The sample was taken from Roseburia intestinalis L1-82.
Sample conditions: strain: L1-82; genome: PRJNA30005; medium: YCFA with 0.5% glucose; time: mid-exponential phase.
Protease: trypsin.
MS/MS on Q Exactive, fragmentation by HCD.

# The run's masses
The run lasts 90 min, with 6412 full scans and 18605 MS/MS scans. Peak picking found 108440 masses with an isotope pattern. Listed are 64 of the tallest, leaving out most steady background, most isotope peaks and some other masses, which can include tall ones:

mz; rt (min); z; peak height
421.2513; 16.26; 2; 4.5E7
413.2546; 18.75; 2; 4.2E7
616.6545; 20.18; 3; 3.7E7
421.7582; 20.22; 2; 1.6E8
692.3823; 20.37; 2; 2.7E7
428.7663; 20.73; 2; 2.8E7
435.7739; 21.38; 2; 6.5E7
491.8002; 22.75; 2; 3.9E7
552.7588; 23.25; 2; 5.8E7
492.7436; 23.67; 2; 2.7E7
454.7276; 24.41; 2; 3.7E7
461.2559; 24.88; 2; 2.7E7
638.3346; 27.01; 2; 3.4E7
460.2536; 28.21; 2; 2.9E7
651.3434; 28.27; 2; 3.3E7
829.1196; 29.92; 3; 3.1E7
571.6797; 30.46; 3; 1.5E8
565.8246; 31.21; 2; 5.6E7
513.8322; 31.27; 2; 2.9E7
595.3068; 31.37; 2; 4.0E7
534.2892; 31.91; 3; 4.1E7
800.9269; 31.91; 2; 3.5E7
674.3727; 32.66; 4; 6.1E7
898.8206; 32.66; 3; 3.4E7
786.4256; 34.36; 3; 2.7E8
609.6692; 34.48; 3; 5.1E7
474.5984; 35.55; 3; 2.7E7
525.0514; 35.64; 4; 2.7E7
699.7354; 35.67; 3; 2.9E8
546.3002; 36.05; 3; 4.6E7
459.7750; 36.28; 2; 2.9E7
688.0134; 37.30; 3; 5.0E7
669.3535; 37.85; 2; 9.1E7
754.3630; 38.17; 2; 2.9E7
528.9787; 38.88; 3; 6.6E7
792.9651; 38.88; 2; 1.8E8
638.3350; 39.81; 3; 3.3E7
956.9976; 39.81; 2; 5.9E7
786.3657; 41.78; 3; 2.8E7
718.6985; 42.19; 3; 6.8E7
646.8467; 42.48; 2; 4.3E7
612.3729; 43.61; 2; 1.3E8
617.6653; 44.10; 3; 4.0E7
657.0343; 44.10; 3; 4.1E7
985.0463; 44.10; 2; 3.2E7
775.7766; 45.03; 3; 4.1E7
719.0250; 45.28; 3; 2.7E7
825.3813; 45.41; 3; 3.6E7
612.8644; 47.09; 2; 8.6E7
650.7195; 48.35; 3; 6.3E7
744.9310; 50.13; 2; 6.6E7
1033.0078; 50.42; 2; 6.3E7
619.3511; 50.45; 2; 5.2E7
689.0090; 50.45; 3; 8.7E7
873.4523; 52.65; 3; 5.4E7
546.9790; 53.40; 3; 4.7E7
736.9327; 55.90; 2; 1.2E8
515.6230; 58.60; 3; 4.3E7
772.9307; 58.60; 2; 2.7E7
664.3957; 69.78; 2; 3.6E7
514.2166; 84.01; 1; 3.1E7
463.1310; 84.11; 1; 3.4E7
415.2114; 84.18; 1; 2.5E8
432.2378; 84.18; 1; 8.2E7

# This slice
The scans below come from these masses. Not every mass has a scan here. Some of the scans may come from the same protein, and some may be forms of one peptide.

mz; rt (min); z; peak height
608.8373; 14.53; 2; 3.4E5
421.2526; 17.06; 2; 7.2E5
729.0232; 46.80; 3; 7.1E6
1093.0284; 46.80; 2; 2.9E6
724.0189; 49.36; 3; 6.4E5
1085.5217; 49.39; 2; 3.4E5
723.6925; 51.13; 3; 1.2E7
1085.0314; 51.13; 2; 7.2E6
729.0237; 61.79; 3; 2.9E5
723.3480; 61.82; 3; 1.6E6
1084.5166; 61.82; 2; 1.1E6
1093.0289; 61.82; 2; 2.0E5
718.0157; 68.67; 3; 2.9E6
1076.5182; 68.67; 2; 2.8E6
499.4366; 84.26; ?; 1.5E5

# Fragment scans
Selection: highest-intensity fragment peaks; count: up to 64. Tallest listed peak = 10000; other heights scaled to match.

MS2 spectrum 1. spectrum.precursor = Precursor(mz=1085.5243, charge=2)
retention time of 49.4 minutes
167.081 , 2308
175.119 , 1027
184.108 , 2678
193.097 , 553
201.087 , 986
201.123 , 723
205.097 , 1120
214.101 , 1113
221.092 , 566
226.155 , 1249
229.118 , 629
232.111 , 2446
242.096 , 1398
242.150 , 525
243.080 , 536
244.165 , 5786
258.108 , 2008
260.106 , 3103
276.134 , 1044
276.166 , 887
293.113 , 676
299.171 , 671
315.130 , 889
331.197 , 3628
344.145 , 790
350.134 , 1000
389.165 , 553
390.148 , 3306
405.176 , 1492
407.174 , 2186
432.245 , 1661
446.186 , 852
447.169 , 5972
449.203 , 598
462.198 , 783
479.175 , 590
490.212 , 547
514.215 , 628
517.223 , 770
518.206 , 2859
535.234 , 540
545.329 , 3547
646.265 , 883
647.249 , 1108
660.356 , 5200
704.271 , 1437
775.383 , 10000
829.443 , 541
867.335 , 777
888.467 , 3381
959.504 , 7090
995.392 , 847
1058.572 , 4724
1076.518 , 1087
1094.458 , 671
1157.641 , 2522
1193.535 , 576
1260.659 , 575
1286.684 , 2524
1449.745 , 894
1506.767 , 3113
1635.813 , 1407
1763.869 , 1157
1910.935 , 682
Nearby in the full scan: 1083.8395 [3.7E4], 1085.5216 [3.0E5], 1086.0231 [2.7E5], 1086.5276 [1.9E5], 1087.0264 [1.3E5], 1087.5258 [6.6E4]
Marked peaks: 244.165 -> y2 +PK, 331.197 -> y3 +S, 432.245 -> y4 +T, 545.329 -> y5 +L, 660.356 -> y6 +D, 775.383 -> y7 +N(deam), 888.467 -> y8 +I, 959.504 -> y9 +A, 1058.572 -> y10 +V, 1157.641 -> y11 +V, 1286.684 -> y12 +E, 1449.745 -> y13 +Y, 1506.767 -> y14 +G, 1635.813 -> y15 +E, 1763.869 -> y17 +GA, 1910.935 -> y18 +F, 260.106 -> b2 +QM, 407.174 -> b3 +F, 535.234 -> b5 +GA, 226.155 -> y2-H2O, 242.096 -> b2-H2O, 243.080 -> b2-NH3, 389.165 -> b3-H2O, 390.148 -> b3-NH3, 446.186 -> b4-H2O, 447.169 -> b4-NH3, 517.223 -> b5-H2O, 518.206 -> b5-NH3, 646.265 -> b6-H2O, 647.249 -> b6-NH3, 704.271 -> b7-NH3, 867.335 -> b8-NH3, 995.392 -> b9-H2O, 1094.458 -> b10-H2O, 1193.535 -> b11-H2O, 232.111 -> a2, 1076.518 -> prec-H2O 2+, 193.097 -> int(GY-CO), 201.087 -> int(AE), 201.123 -> int(EV-CO), 205.097 -> int(FG), 221.092 -> int(GY), 229.118 -> int(EV), 258.108 -> int(GAE), 276.134 -> int(FGA), 293.113 -> int(YE), 315.130 -> int(GAEG), 344.145 -> int(IN(deam)D), 350.134 -> int(EGY), 405.176 -> int(FGAE), 449.203 -> int(GYEV), 479.175 -> int(EGYE)
Match: QMFGAEGYEVVAIN(deam)DLTSPK
Posterior probability: 0.99
Other possibilities: -
From: Glyceraldehyde-3-phosphate dehydrogenase (gap, C7GDN3)

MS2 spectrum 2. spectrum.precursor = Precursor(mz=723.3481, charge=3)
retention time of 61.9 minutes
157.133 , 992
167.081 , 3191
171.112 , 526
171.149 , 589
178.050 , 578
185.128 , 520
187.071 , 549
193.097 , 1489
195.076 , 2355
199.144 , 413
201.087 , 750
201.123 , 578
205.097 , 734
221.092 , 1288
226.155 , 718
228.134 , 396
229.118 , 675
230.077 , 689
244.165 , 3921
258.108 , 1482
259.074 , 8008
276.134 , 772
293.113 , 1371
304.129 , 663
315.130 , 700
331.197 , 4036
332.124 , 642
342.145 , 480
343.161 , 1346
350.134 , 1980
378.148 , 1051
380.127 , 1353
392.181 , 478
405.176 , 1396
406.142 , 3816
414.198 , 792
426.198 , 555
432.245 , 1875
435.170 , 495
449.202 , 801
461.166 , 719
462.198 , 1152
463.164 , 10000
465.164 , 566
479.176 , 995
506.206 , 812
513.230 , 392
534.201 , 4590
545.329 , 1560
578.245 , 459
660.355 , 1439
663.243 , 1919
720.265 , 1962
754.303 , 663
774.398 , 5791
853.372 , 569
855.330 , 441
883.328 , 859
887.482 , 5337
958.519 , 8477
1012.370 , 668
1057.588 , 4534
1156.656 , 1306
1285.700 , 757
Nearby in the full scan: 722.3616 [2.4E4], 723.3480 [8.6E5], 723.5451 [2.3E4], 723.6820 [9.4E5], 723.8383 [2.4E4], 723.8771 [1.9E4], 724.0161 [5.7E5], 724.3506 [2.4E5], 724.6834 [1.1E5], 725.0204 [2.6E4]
Compared with scan 1, the neutral mass is about 2.01 Da lighter. Recurring here: that scan's y2, y3, y4, y5 and y6.
Marked peaks: 244.165 -> y2 +PK, 331.197 -> y3 +S, 432.245 -> y4 +T, 545.329 -> y5 +L, 660.355 -> y6 +D, 774.398 -> y7 +N, 887.482 -> y8 +I, 958.519 -> y9 +A, 1057.588 -> y10 +V, 1156.656 -> y11 +V, 1285.700 -> y12 +E, 259.074 -> b2 +(pyro)-QM(ox), 406.142 -> b3 +F, 463.164 -> b4 +G, 534.201 -> b5 +A, 663.243 -> b6 +E, 720.265 -> b7 +G, 883.328 -> b8 +Y, 1012.370 -> b9 +E, 226.155 -> y2-H2O, 195.076 -> b2-CH4SO, 342.145 -> b3-CH4SO, 378.148 -> a3, 435.170 -> a4, 506.206 -> a5, 855.330 -> a8, 157.133 -> int(AI-CO), 171.112 -> int(VA), 171.149 -> int(VV-CO), 185.128 -> int(AI), 187.071 -> int(EG), 193.097 -> int(GY-CO), 199.144 -> int(VV), 201.087 -> int(AE), 201.123 -> int(EV-CO), 205.097 -> int(FG), 221.092 -> int(GY), 228.134 -> int(IN), 229.118 -> int(EV), 230.077 -> int(ND), 258.108 -> int(GAE), 276.134 -> int(FGA), 293.113 -> int(YE), 315.130 -> int(GAEG), 332.124 -> int(EGY-H2O), 343.161 -> int(IND), 350.134 -> int(EGY), 392.181 -> int(YEV), 405.176 -> int(FGAE), 414.198 -> int(AIND), 449.202 -> int(GYEV), 479.176 -> int(EGYE)
Match: (pyro)-QM(ox)FGAEGYEVVAINDLTSPK
Posterior probability: 0.99
Other possibilities: -
From: Glyceraldehyde-3-phosphate dehydrogenase (gap, C7GDN3)

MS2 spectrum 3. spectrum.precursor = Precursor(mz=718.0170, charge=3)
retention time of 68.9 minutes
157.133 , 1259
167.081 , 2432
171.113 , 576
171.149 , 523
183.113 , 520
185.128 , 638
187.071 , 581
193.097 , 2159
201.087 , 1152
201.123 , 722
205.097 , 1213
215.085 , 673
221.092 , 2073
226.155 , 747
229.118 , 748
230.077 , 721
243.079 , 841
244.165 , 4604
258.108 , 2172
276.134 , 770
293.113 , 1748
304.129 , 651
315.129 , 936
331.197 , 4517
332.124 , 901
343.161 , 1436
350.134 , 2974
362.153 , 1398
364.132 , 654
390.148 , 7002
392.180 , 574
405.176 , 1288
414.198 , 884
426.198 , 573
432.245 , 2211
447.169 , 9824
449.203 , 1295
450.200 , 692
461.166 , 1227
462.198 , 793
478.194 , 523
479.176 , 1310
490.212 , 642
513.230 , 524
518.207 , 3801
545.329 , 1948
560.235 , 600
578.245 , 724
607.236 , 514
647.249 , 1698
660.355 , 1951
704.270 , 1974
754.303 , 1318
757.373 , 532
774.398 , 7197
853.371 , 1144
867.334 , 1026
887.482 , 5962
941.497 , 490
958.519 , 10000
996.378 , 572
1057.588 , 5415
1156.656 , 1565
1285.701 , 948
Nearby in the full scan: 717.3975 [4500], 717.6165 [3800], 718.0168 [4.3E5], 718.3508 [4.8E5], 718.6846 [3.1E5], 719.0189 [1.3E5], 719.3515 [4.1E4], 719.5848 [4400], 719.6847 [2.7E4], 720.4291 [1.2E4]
Relative to scan 2, the neutral mass is about 15.99 Da lighter. Recurring here: that scan's y5, y6, y7, y8, y9, y10, y11 and y12. Shifted by that mass: that scan's b2 to 243.079, b3 to 390.148, b4 to 447.169, b5 to 518.207, b6 to 647.249.
Marked peaks: 244.165 -> y2 +PK, 331.197 -> y3 +S, 432.245 -> y4 +T, 545.329 -> y5 +L, 660.355 -> y6 +D, 774.398 -> y7 +N, 887.482 -> y8 +I, 958.519 -> y9 +A, 1057.588 -> y10 +V, 1156.656 -> y11 +V, 1285.701 -> y12 +E, 243.079 -> b2 +(pyro)-QM, 390.148 -> b3 +F, 447.169 -> b4 +G, 518.207 -> b5 +A, 647.249 -> b6 +E, 704.270 -> b7 +G, 867.334 -> b8 +Y, 996.378 -> b9 +E, 226.155 -> y2-H2O, 757.373 -> y7-NH3, 941.497 -> y9-NH3, 215.085 -> a2, 362.153 -> a3, 490.212 -> a5, 157.133 -> int(AI-CO), 171.113 -> int(VA), 185.128 -> int(AI), 187.071 -> int(EG), 193.097 -> int(GY-CO), 201.087 -> int(AE), 201.123 -> int(EV-CO), 205.097 -> int(FG), 221.092 -> int(GY), 229.118 -> int(EV), 230.077 -> int(ND), 258.108 -> int(GAE), 276.134 -> int(FGA), 293.113 -> int(YE), 315.129 -> int(GAEG), 332.124 -> int(EGY-H2O), 343.161 -> int(IND), 350.134 -> int(EGY), 392.180 -> int(YEV), 405.176 -> int(FGAE), 414.198 -> int(AIND), 449.203 -> int(GYEV), 479.176 -> int(EGYE)
Match: (pyro)-QMFGAEGYEVVAINDLTSPK
Posterior probability: 0.99
Other possibilities: -
From: Glyceraldehyde-3-phosphate dehydrogenase (gap, C7GDN3)

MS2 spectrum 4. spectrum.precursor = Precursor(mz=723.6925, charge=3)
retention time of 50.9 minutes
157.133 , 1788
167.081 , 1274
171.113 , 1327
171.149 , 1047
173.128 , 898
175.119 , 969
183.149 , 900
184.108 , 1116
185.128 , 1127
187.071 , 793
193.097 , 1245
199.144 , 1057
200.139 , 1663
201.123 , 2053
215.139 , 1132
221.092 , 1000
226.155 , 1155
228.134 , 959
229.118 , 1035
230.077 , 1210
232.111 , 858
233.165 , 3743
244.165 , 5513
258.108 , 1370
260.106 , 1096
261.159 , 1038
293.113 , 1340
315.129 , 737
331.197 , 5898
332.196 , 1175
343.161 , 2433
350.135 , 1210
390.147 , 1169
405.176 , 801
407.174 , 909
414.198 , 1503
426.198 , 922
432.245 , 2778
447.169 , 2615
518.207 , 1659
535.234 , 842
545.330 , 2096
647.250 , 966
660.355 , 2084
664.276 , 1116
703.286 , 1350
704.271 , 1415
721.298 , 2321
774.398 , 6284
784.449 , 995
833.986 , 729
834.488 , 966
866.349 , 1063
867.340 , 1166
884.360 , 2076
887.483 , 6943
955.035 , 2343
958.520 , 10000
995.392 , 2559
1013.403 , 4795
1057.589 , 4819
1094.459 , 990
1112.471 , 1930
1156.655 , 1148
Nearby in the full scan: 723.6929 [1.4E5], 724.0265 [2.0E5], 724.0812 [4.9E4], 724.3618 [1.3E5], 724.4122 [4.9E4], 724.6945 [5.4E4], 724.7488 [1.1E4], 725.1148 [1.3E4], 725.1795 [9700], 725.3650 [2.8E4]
Against scan 1, the neutral mass is about 0.98 Da lighter. Shared peaks include scan 1's b2, b3, b5, y2, y3, y4, y5 and y6. Moved by the same mass: that scan's y7 to 774.398, y8 to 887.483, y9 to 958.520, y10 to 1057.589, y11 to 1156.655.
Marked peaks: 244.165 -> y2 +PK, 331.197 -> y3 +S, 432.245 -> y4 +T, 545.330 -> y5 +L, 660.355 -> y6 +D, 774.398 -> y7 +N, 887.483 -> y8 +I, 958.520 -> y9 +A, 1057.589 -> y10 +V, 1156.655 -> y11 +V, 260.106 -> b2 +QM, 407.174 -> b3 +F, 535.234 -> b5 +GA, 664.276 -> b6 +E, 721.298 -> b7 +G, 884.360 -> b8 +Y, 1013.403 -> b9 +E, 1112.471 -> b10 +V, 226.155 -> y2-H2O, 390.147 -> b3-NH3, 447.169 -> b4-NH3, 518.207 -> b5-NH3, 647.250 -> b6-NH3, 703.286 -> b7-H2O, 704.271 -> b7-NH3, 866.349 -> b8-H2O, 867.340 -> b8-NH3, 995.392 -> b9-H2O, 1094.459 -> b10-H2O, 232.111 -> a2, 157.133 -> int(AI-CO), 171.113 -> int(VA), 171.149 -> int(VV-CO), 185.128 -> int(AI), 187.071 -> int(EG), 193.097 -> int(GY-CO), 199.144 -> int(VV), 200.139 -> int(IN-CO), 201.123 -> int(EV-CO), 215.139 -> int(LT), 221.092 -> int(GY), 228.134 -> int(IN), 229.118 -> int(EV), 230.077 -> int(ND), 258.108 -> int(GAE), 293.113 -> int(YE), 315.129 -> int(GAEG), 343.161 -> int(IND), 350.135 -> int(EGY), 405.176 -> int(FGAE), 414.198 -> int(AIND)
Match: QMFGAEGYEVVAINDLTSPK
Posterior probability: 0.99
Other possibilities: -
From: Glyceraldehyde-3-phosphate dehydrogenase (gap, C7GDN3)

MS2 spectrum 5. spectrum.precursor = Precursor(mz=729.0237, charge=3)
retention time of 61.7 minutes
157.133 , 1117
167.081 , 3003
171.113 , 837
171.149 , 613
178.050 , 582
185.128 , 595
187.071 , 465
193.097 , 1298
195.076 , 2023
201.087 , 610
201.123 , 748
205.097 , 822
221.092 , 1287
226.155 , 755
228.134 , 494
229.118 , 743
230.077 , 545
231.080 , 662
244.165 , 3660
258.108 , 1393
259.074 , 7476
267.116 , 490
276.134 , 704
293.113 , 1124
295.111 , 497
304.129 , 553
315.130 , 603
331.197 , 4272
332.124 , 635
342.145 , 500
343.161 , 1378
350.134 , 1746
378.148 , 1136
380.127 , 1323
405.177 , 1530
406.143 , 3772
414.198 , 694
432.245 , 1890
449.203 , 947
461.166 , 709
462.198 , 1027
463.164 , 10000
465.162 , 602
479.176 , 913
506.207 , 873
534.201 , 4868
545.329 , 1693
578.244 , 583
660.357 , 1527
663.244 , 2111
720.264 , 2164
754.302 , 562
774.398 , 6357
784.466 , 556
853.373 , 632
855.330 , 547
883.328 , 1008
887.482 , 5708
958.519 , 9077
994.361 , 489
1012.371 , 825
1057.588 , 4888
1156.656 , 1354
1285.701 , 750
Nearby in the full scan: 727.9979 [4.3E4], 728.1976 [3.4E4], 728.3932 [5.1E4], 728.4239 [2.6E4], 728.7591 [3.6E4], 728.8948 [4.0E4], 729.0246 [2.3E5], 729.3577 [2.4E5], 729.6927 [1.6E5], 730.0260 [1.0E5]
Relative to scan 4, the neutral mass is about 15.99 Da heavier. Recurring here: that scan's y4, y5, y6, y7, y8, y9, y10 and y11.
Marked peaks: 244.165 -> y2 +PK, 331.197 -> y3 +S, 432.245 -> y4 +T, 545.329 -> y5 +L, 660.357 -> y6 +D, 774.398 -> y7 +N, 887.482 -> y8 +I, 958.519 -> y9 +A, 1057.588 -> y10 +V, 1156.656 -> y11 +V, 1285.701 -> y12 +E, 226.155 -> y2-H2O, 259.074 -> b2-NH3, 406.143 -> b3-NH3, 463.164 -> b4-NH3, 534.201 -> b5-NH3, 663.244 -> b6-NH3, 720.264 -> b7-NH3, 883.328 -> b8-NH3, 1012.371 -> b9-NH3, 157.133 -> int(AI-CO), 171.113 -> int(VA), 185.128 -> int(AI), 187.071 -> int(EG), 193.097 -> int(GY-CO), 201.087 -> int(AE), 201.123 -> int(EV-CO), 205.097 -> int(FG), 221.092 -> int(GY), 228.134 -> int(IN), 229.118 -> int(EV), 230.077 -> int(ND), 258.108 -> int(GAE), 267.116 -> int(M(ox)F-CO), 276.134 -> int(FGA), 293.113 -> int(YE), 295.111 -> int(M(ox)F), 315.130 -> int(GAEG), 332.124 -> int(EGY-H2O), 343.161 -> int(IND), 350.134 -> int(EGY), 405.177 -> int(FGAE), 414.198 -> int(AIND), 449.203 -> int(GYEV), 479.176 -> int(EGYE)
Match: QM(ox)FGAEGYEVVAINDLTSPK
Posterior probability: 0.99
Other possibilities: -
From: Glyceraldehyde-3-phosphate dehydrogenase (gap, C7GDN3)

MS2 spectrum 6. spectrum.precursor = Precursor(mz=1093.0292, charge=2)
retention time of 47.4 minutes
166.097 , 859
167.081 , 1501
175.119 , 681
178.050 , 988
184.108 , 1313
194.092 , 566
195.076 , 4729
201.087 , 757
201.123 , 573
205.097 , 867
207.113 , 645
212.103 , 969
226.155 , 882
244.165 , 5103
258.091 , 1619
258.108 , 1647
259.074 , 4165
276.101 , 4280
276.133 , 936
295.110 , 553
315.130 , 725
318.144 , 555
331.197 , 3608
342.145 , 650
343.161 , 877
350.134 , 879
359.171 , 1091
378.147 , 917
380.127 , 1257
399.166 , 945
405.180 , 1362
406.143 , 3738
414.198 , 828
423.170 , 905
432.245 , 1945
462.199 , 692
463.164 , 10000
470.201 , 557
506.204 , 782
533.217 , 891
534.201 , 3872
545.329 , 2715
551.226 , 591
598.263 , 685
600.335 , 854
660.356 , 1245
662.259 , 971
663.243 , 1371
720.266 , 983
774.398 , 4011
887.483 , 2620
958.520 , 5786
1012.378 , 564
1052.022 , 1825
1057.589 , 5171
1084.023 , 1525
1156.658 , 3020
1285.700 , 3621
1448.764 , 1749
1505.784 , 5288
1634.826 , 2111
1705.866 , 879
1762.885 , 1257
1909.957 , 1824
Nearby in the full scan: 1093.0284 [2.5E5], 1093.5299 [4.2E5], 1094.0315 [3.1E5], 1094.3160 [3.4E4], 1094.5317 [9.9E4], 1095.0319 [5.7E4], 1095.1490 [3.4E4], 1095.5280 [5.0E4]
Same neutral mass as scan 5, in a different charge state, but 14 min earlier. The peaks in common include scan 5's y5, y6, y7, y8, y9, y10, y11 and y12.
Marked peaks: 244.165 -> y2 +PK, 331.197 -> y3 +S, 432.245 -> y4 +T, 545.329 -> y5 +L, 660.356 -> y6 +D, 774.398 -> y7 +N, 887.483 -> y8 +I, 958.520 -> y9 +A, 1057.589 -> y10 +V, 1156.658 -> y11 +V, 1285.700 -> y12 +E, 1448.764 -> y13 +Y, 1505.784 -> y14 +G, 1634.826 -> y15 +E, 1705.866 -> y16 +A, 1762.885 -> y17 +G, 1909.957 -> y18 +F, 276.101 -> b2 +QM(ox), 423.170 -> b3 +F, 551.226 -> b5 +GA, 226.155 -> y2-H2O, 212.103 -> b2-CH4SO, 258.091 -> b2-H2O, 259.074 -> b2-NH3, 359.171 -> b3-CH4SO, 406.143 -> b3-NH3, 463.164 -> b4-NH3, 533.217 -> b5-H2O, 534.201 -> b5-NH3, 662.259 -> b6-H2O, 663.243 -> b6-NH3, 720.266 -> b7-NH3, 1012.378 -> b9-NH3, 1084.023 -> prec-H2O 2+, 201.087 -> int(AE), 205.097 -> int(FG), 258.108 -> int(GAE), 276.133 -> int(FGA), 295.110 -> int(M(ox)F), 315.130 -> int(GAEG), 343.161 -> int(IND), 350.134 -> int(EGY), 405.180 -> int(FGAE), 414.198 -> int(AIND)
Match: QM(ox)FGAEGYEVVAINDLTSPK
Posterior probability: 0.99
Other possibilities: -
From: Glyceraldehyde-3-phosphate dehydrogenase (gap, C7GDN3)

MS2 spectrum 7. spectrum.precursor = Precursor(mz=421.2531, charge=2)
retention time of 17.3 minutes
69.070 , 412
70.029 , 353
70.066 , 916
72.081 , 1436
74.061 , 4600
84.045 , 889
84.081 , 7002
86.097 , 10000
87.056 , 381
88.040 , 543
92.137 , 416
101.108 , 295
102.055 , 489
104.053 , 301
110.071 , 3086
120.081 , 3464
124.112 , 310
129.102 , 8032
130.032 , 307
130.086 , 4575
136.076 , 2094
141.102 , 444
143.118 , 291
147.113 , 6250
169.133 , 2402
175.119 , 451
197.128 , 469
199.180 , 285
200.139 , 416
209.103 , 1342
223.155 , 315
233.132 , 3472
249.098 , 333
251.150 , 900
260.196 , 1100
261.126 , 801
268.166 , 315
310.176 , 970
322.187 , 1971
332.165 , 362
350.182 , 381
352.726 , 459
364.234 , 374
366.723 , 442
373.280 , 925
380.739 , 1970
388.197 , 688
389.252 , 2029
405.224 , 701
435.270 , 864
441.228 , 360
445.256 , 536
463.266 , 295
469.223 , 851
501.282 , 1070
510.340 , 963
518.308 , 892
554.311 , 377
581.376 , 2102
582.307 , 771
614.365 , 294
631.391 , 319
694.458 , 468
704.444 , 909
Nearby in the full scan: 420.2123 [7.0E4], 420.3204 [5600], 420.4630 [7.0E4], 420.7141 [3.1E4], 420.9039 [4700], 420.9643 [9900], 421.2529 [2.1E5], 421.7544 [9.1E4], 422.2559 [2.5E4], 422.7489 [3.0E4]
Marked peaks: 147.113 -> y1 +K, 260.196 -> y2 +L, 373.280 -> y3 +L, 510.340 -> y4 +H, 581.376 -> y5 +A, 694.458 -> y6 +L, 261.126 -> b2 +M(ox)L, 332.165 -> b3 +A, 469.223 -> b4 +H, 582.307 -> b5 +L, 129.102 -> y1-H2O, 130.086 -> y1-NH3, 197.128 -> b2-CH4SO, 268.166 -> b3-CH4SO, 405.224 -> b4-CH4SO, 518.308 -> b5-CH4SO, 631.391 -> b6-CH4SO, 233.132 -> a2, 441.228 -> a4, 554.311 -> a5, 389.252 -> prec-CH4SO 2+, 322.187 -> int(LAH), 364.234 -> int(HLL), 435.270 -> int(LAHL), 84.081 -> imm. K-NH3, 86.097 -> imm. L/I, 101.108 -> imm. K, 104.053 -> imm. M, 110.071 -> imm. H
Match: M(ox)LAHLLK
Posterior probability: 0.99
Other possibilities: -
From: Glyceraldehyde-3-phosphate dehydrogenase (gap, C7GDN3)

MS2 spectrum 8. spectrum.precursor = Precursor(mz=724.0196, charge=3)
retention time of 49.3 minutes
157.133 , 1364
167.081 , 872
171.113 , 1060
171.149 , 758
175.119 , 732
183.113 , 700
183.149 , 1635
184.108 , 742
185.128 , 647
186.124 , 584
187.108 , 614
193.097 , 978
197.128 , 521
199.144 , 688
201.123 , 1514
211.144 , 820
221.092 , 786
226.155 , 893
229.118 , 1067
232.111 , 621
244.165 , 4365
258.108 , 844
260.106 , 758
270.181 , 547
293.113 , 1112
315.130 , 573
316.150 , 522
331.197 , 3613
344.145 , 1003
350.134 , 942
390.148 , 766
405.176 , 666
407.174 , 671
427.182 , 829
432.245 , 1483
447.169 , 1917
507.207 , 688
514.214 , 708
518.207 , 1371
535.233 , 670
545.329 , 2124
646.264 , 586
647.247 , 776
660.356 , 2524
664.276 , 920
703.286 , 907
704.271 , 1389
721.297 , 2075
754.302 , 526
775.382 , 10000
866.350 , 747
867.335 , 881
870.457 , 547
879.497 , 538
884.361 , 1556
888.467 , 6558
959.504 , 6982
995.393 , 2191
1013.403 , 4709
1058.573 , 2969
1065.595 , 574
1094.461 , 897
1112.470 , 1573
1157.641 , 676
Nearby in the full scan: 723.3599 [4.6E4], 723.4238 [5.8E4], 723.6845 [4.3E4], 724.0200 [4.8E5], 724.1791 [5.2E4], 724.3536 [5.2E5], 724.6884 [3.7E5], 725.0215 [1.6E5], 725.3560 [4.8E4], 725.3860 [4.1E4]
Same neutral mass as scan 1, at another charge and at about the same time. Recurring here: that scan's y4, y5, y6, y7, y8, y9, y10 and y11.
Marked peaks: 244.165 -> y2 +PK, 331.197 -> y3 +S, 432.245 -> y4 +T, 545.329 -> y5 +L, 660.356 -> y6 +D, 775.382 -> y7 +N(deam), 888.467 -> y8 +I, 959.504 -> y9 +A, 1058.573 -> y10 +V, 1157.641 -> y11 +V, 260.106 -> b2 +QM, 407.174 -> b3 +F, 535.233 -> b5 +GA, 664.276 -> b6 +E, 721.297 -> b7 +G, 884.361 -> b8 +Y, 1013.403 -> b9 +E, 1112.470 -> b10 +V, 226.155 -> y2-H2O, 870.457 -> y8-H2O, 390.148 -> b3-NH3, 447.169 -> b4-NH3, 518.207 -> b5-NH3, 646.264 -> b6-H2O, 647.247 -> b6-NH3, 703.286 -> b7-H2O, 704.271 -> b7-NH3, 866.350 -> b8-H2O, 867.335 -> b8-NH3, 995.393 -> b9-H2O, 1094.461 -> b10-H2O, 232.111 -> a2, 157.133 -> int(AI-CO), 171.113 -> int(VA), 171.149 -> int(VV-CO), 185.128 -> int(AI), 193.097 -> int(GY-CO), 199.144 -> int(VV), 201.123 -> int(EV-CO), 221.092 -> int(GY), 229.118 -> int(EV), 258.108 -> int(GAE), 270.181 -> int(VVA), 293.113 -> int(YE), 315.130 -> int(GAEG), 344.145 -> int(IN(deam)D), 350.134 -> int(EGY), 405.176 -> int(FGAE)
Match: QMFGAEGYEVVAIN(deam)DLTSPK
Posterior probability: 0.99
Other possibilities: -
From: Glyceraldehyde-3-phosphate dehydrogenase (gap, C7GDN3)

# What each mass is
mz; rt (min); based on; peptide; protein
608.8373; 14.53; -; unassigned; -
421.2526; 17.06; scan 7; M(ox)LAHLLK; gap
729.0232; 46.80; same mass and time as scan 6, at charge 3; QM(ox)FGAEGYEVVAINDLTSPK; gap
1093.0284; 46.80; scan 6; QM(ox)FGAEGYEVVAINDLTSPK; gap
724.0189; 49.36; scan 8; QMFGAEGYEVVAIN(deam)DLTSPK; gap
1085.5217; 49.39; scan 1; QMFGAEGYEVVAIN(deam)DLTSPK; gap
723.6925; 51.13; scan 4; QMFGAEGYEVVAINDLTSPK; gap
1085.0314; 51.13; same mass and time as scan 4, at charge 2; QMFGAEGYEVVAINDLTSPK; gap
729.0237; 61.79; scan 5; QM(ox)FGAEGYEVVAINDLTSPK; gap
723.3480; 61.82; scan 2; (pyro)-QM(ox)FGAEGYEVVAINDLTSPK; gap
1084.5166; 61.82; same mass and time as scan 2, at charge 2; (pyro)-QM(ox)FGAEGYEVVAINDLTSPK; gap
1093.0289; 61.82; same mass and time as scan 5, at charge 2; QM(ox)FGAEGYEVVAINDLTSPK; gap
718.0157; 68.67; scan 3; (pyro)-QMFGAEGYEVVAINDLTSPK; gap
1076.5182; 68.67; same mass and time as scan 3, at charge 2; (pyro)-QMFGAEGYEVVAINDLTSPK; gap
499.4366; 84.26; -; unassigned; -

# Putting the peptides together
- Scans 1, 2, 3, 4, 5, 6, 7 and 8: 2 peptides of Glyceraldehyde-3-phosphate dehydrogenase (gap, C7GDN3). These scans cover residues 20-46 of its 338 residues.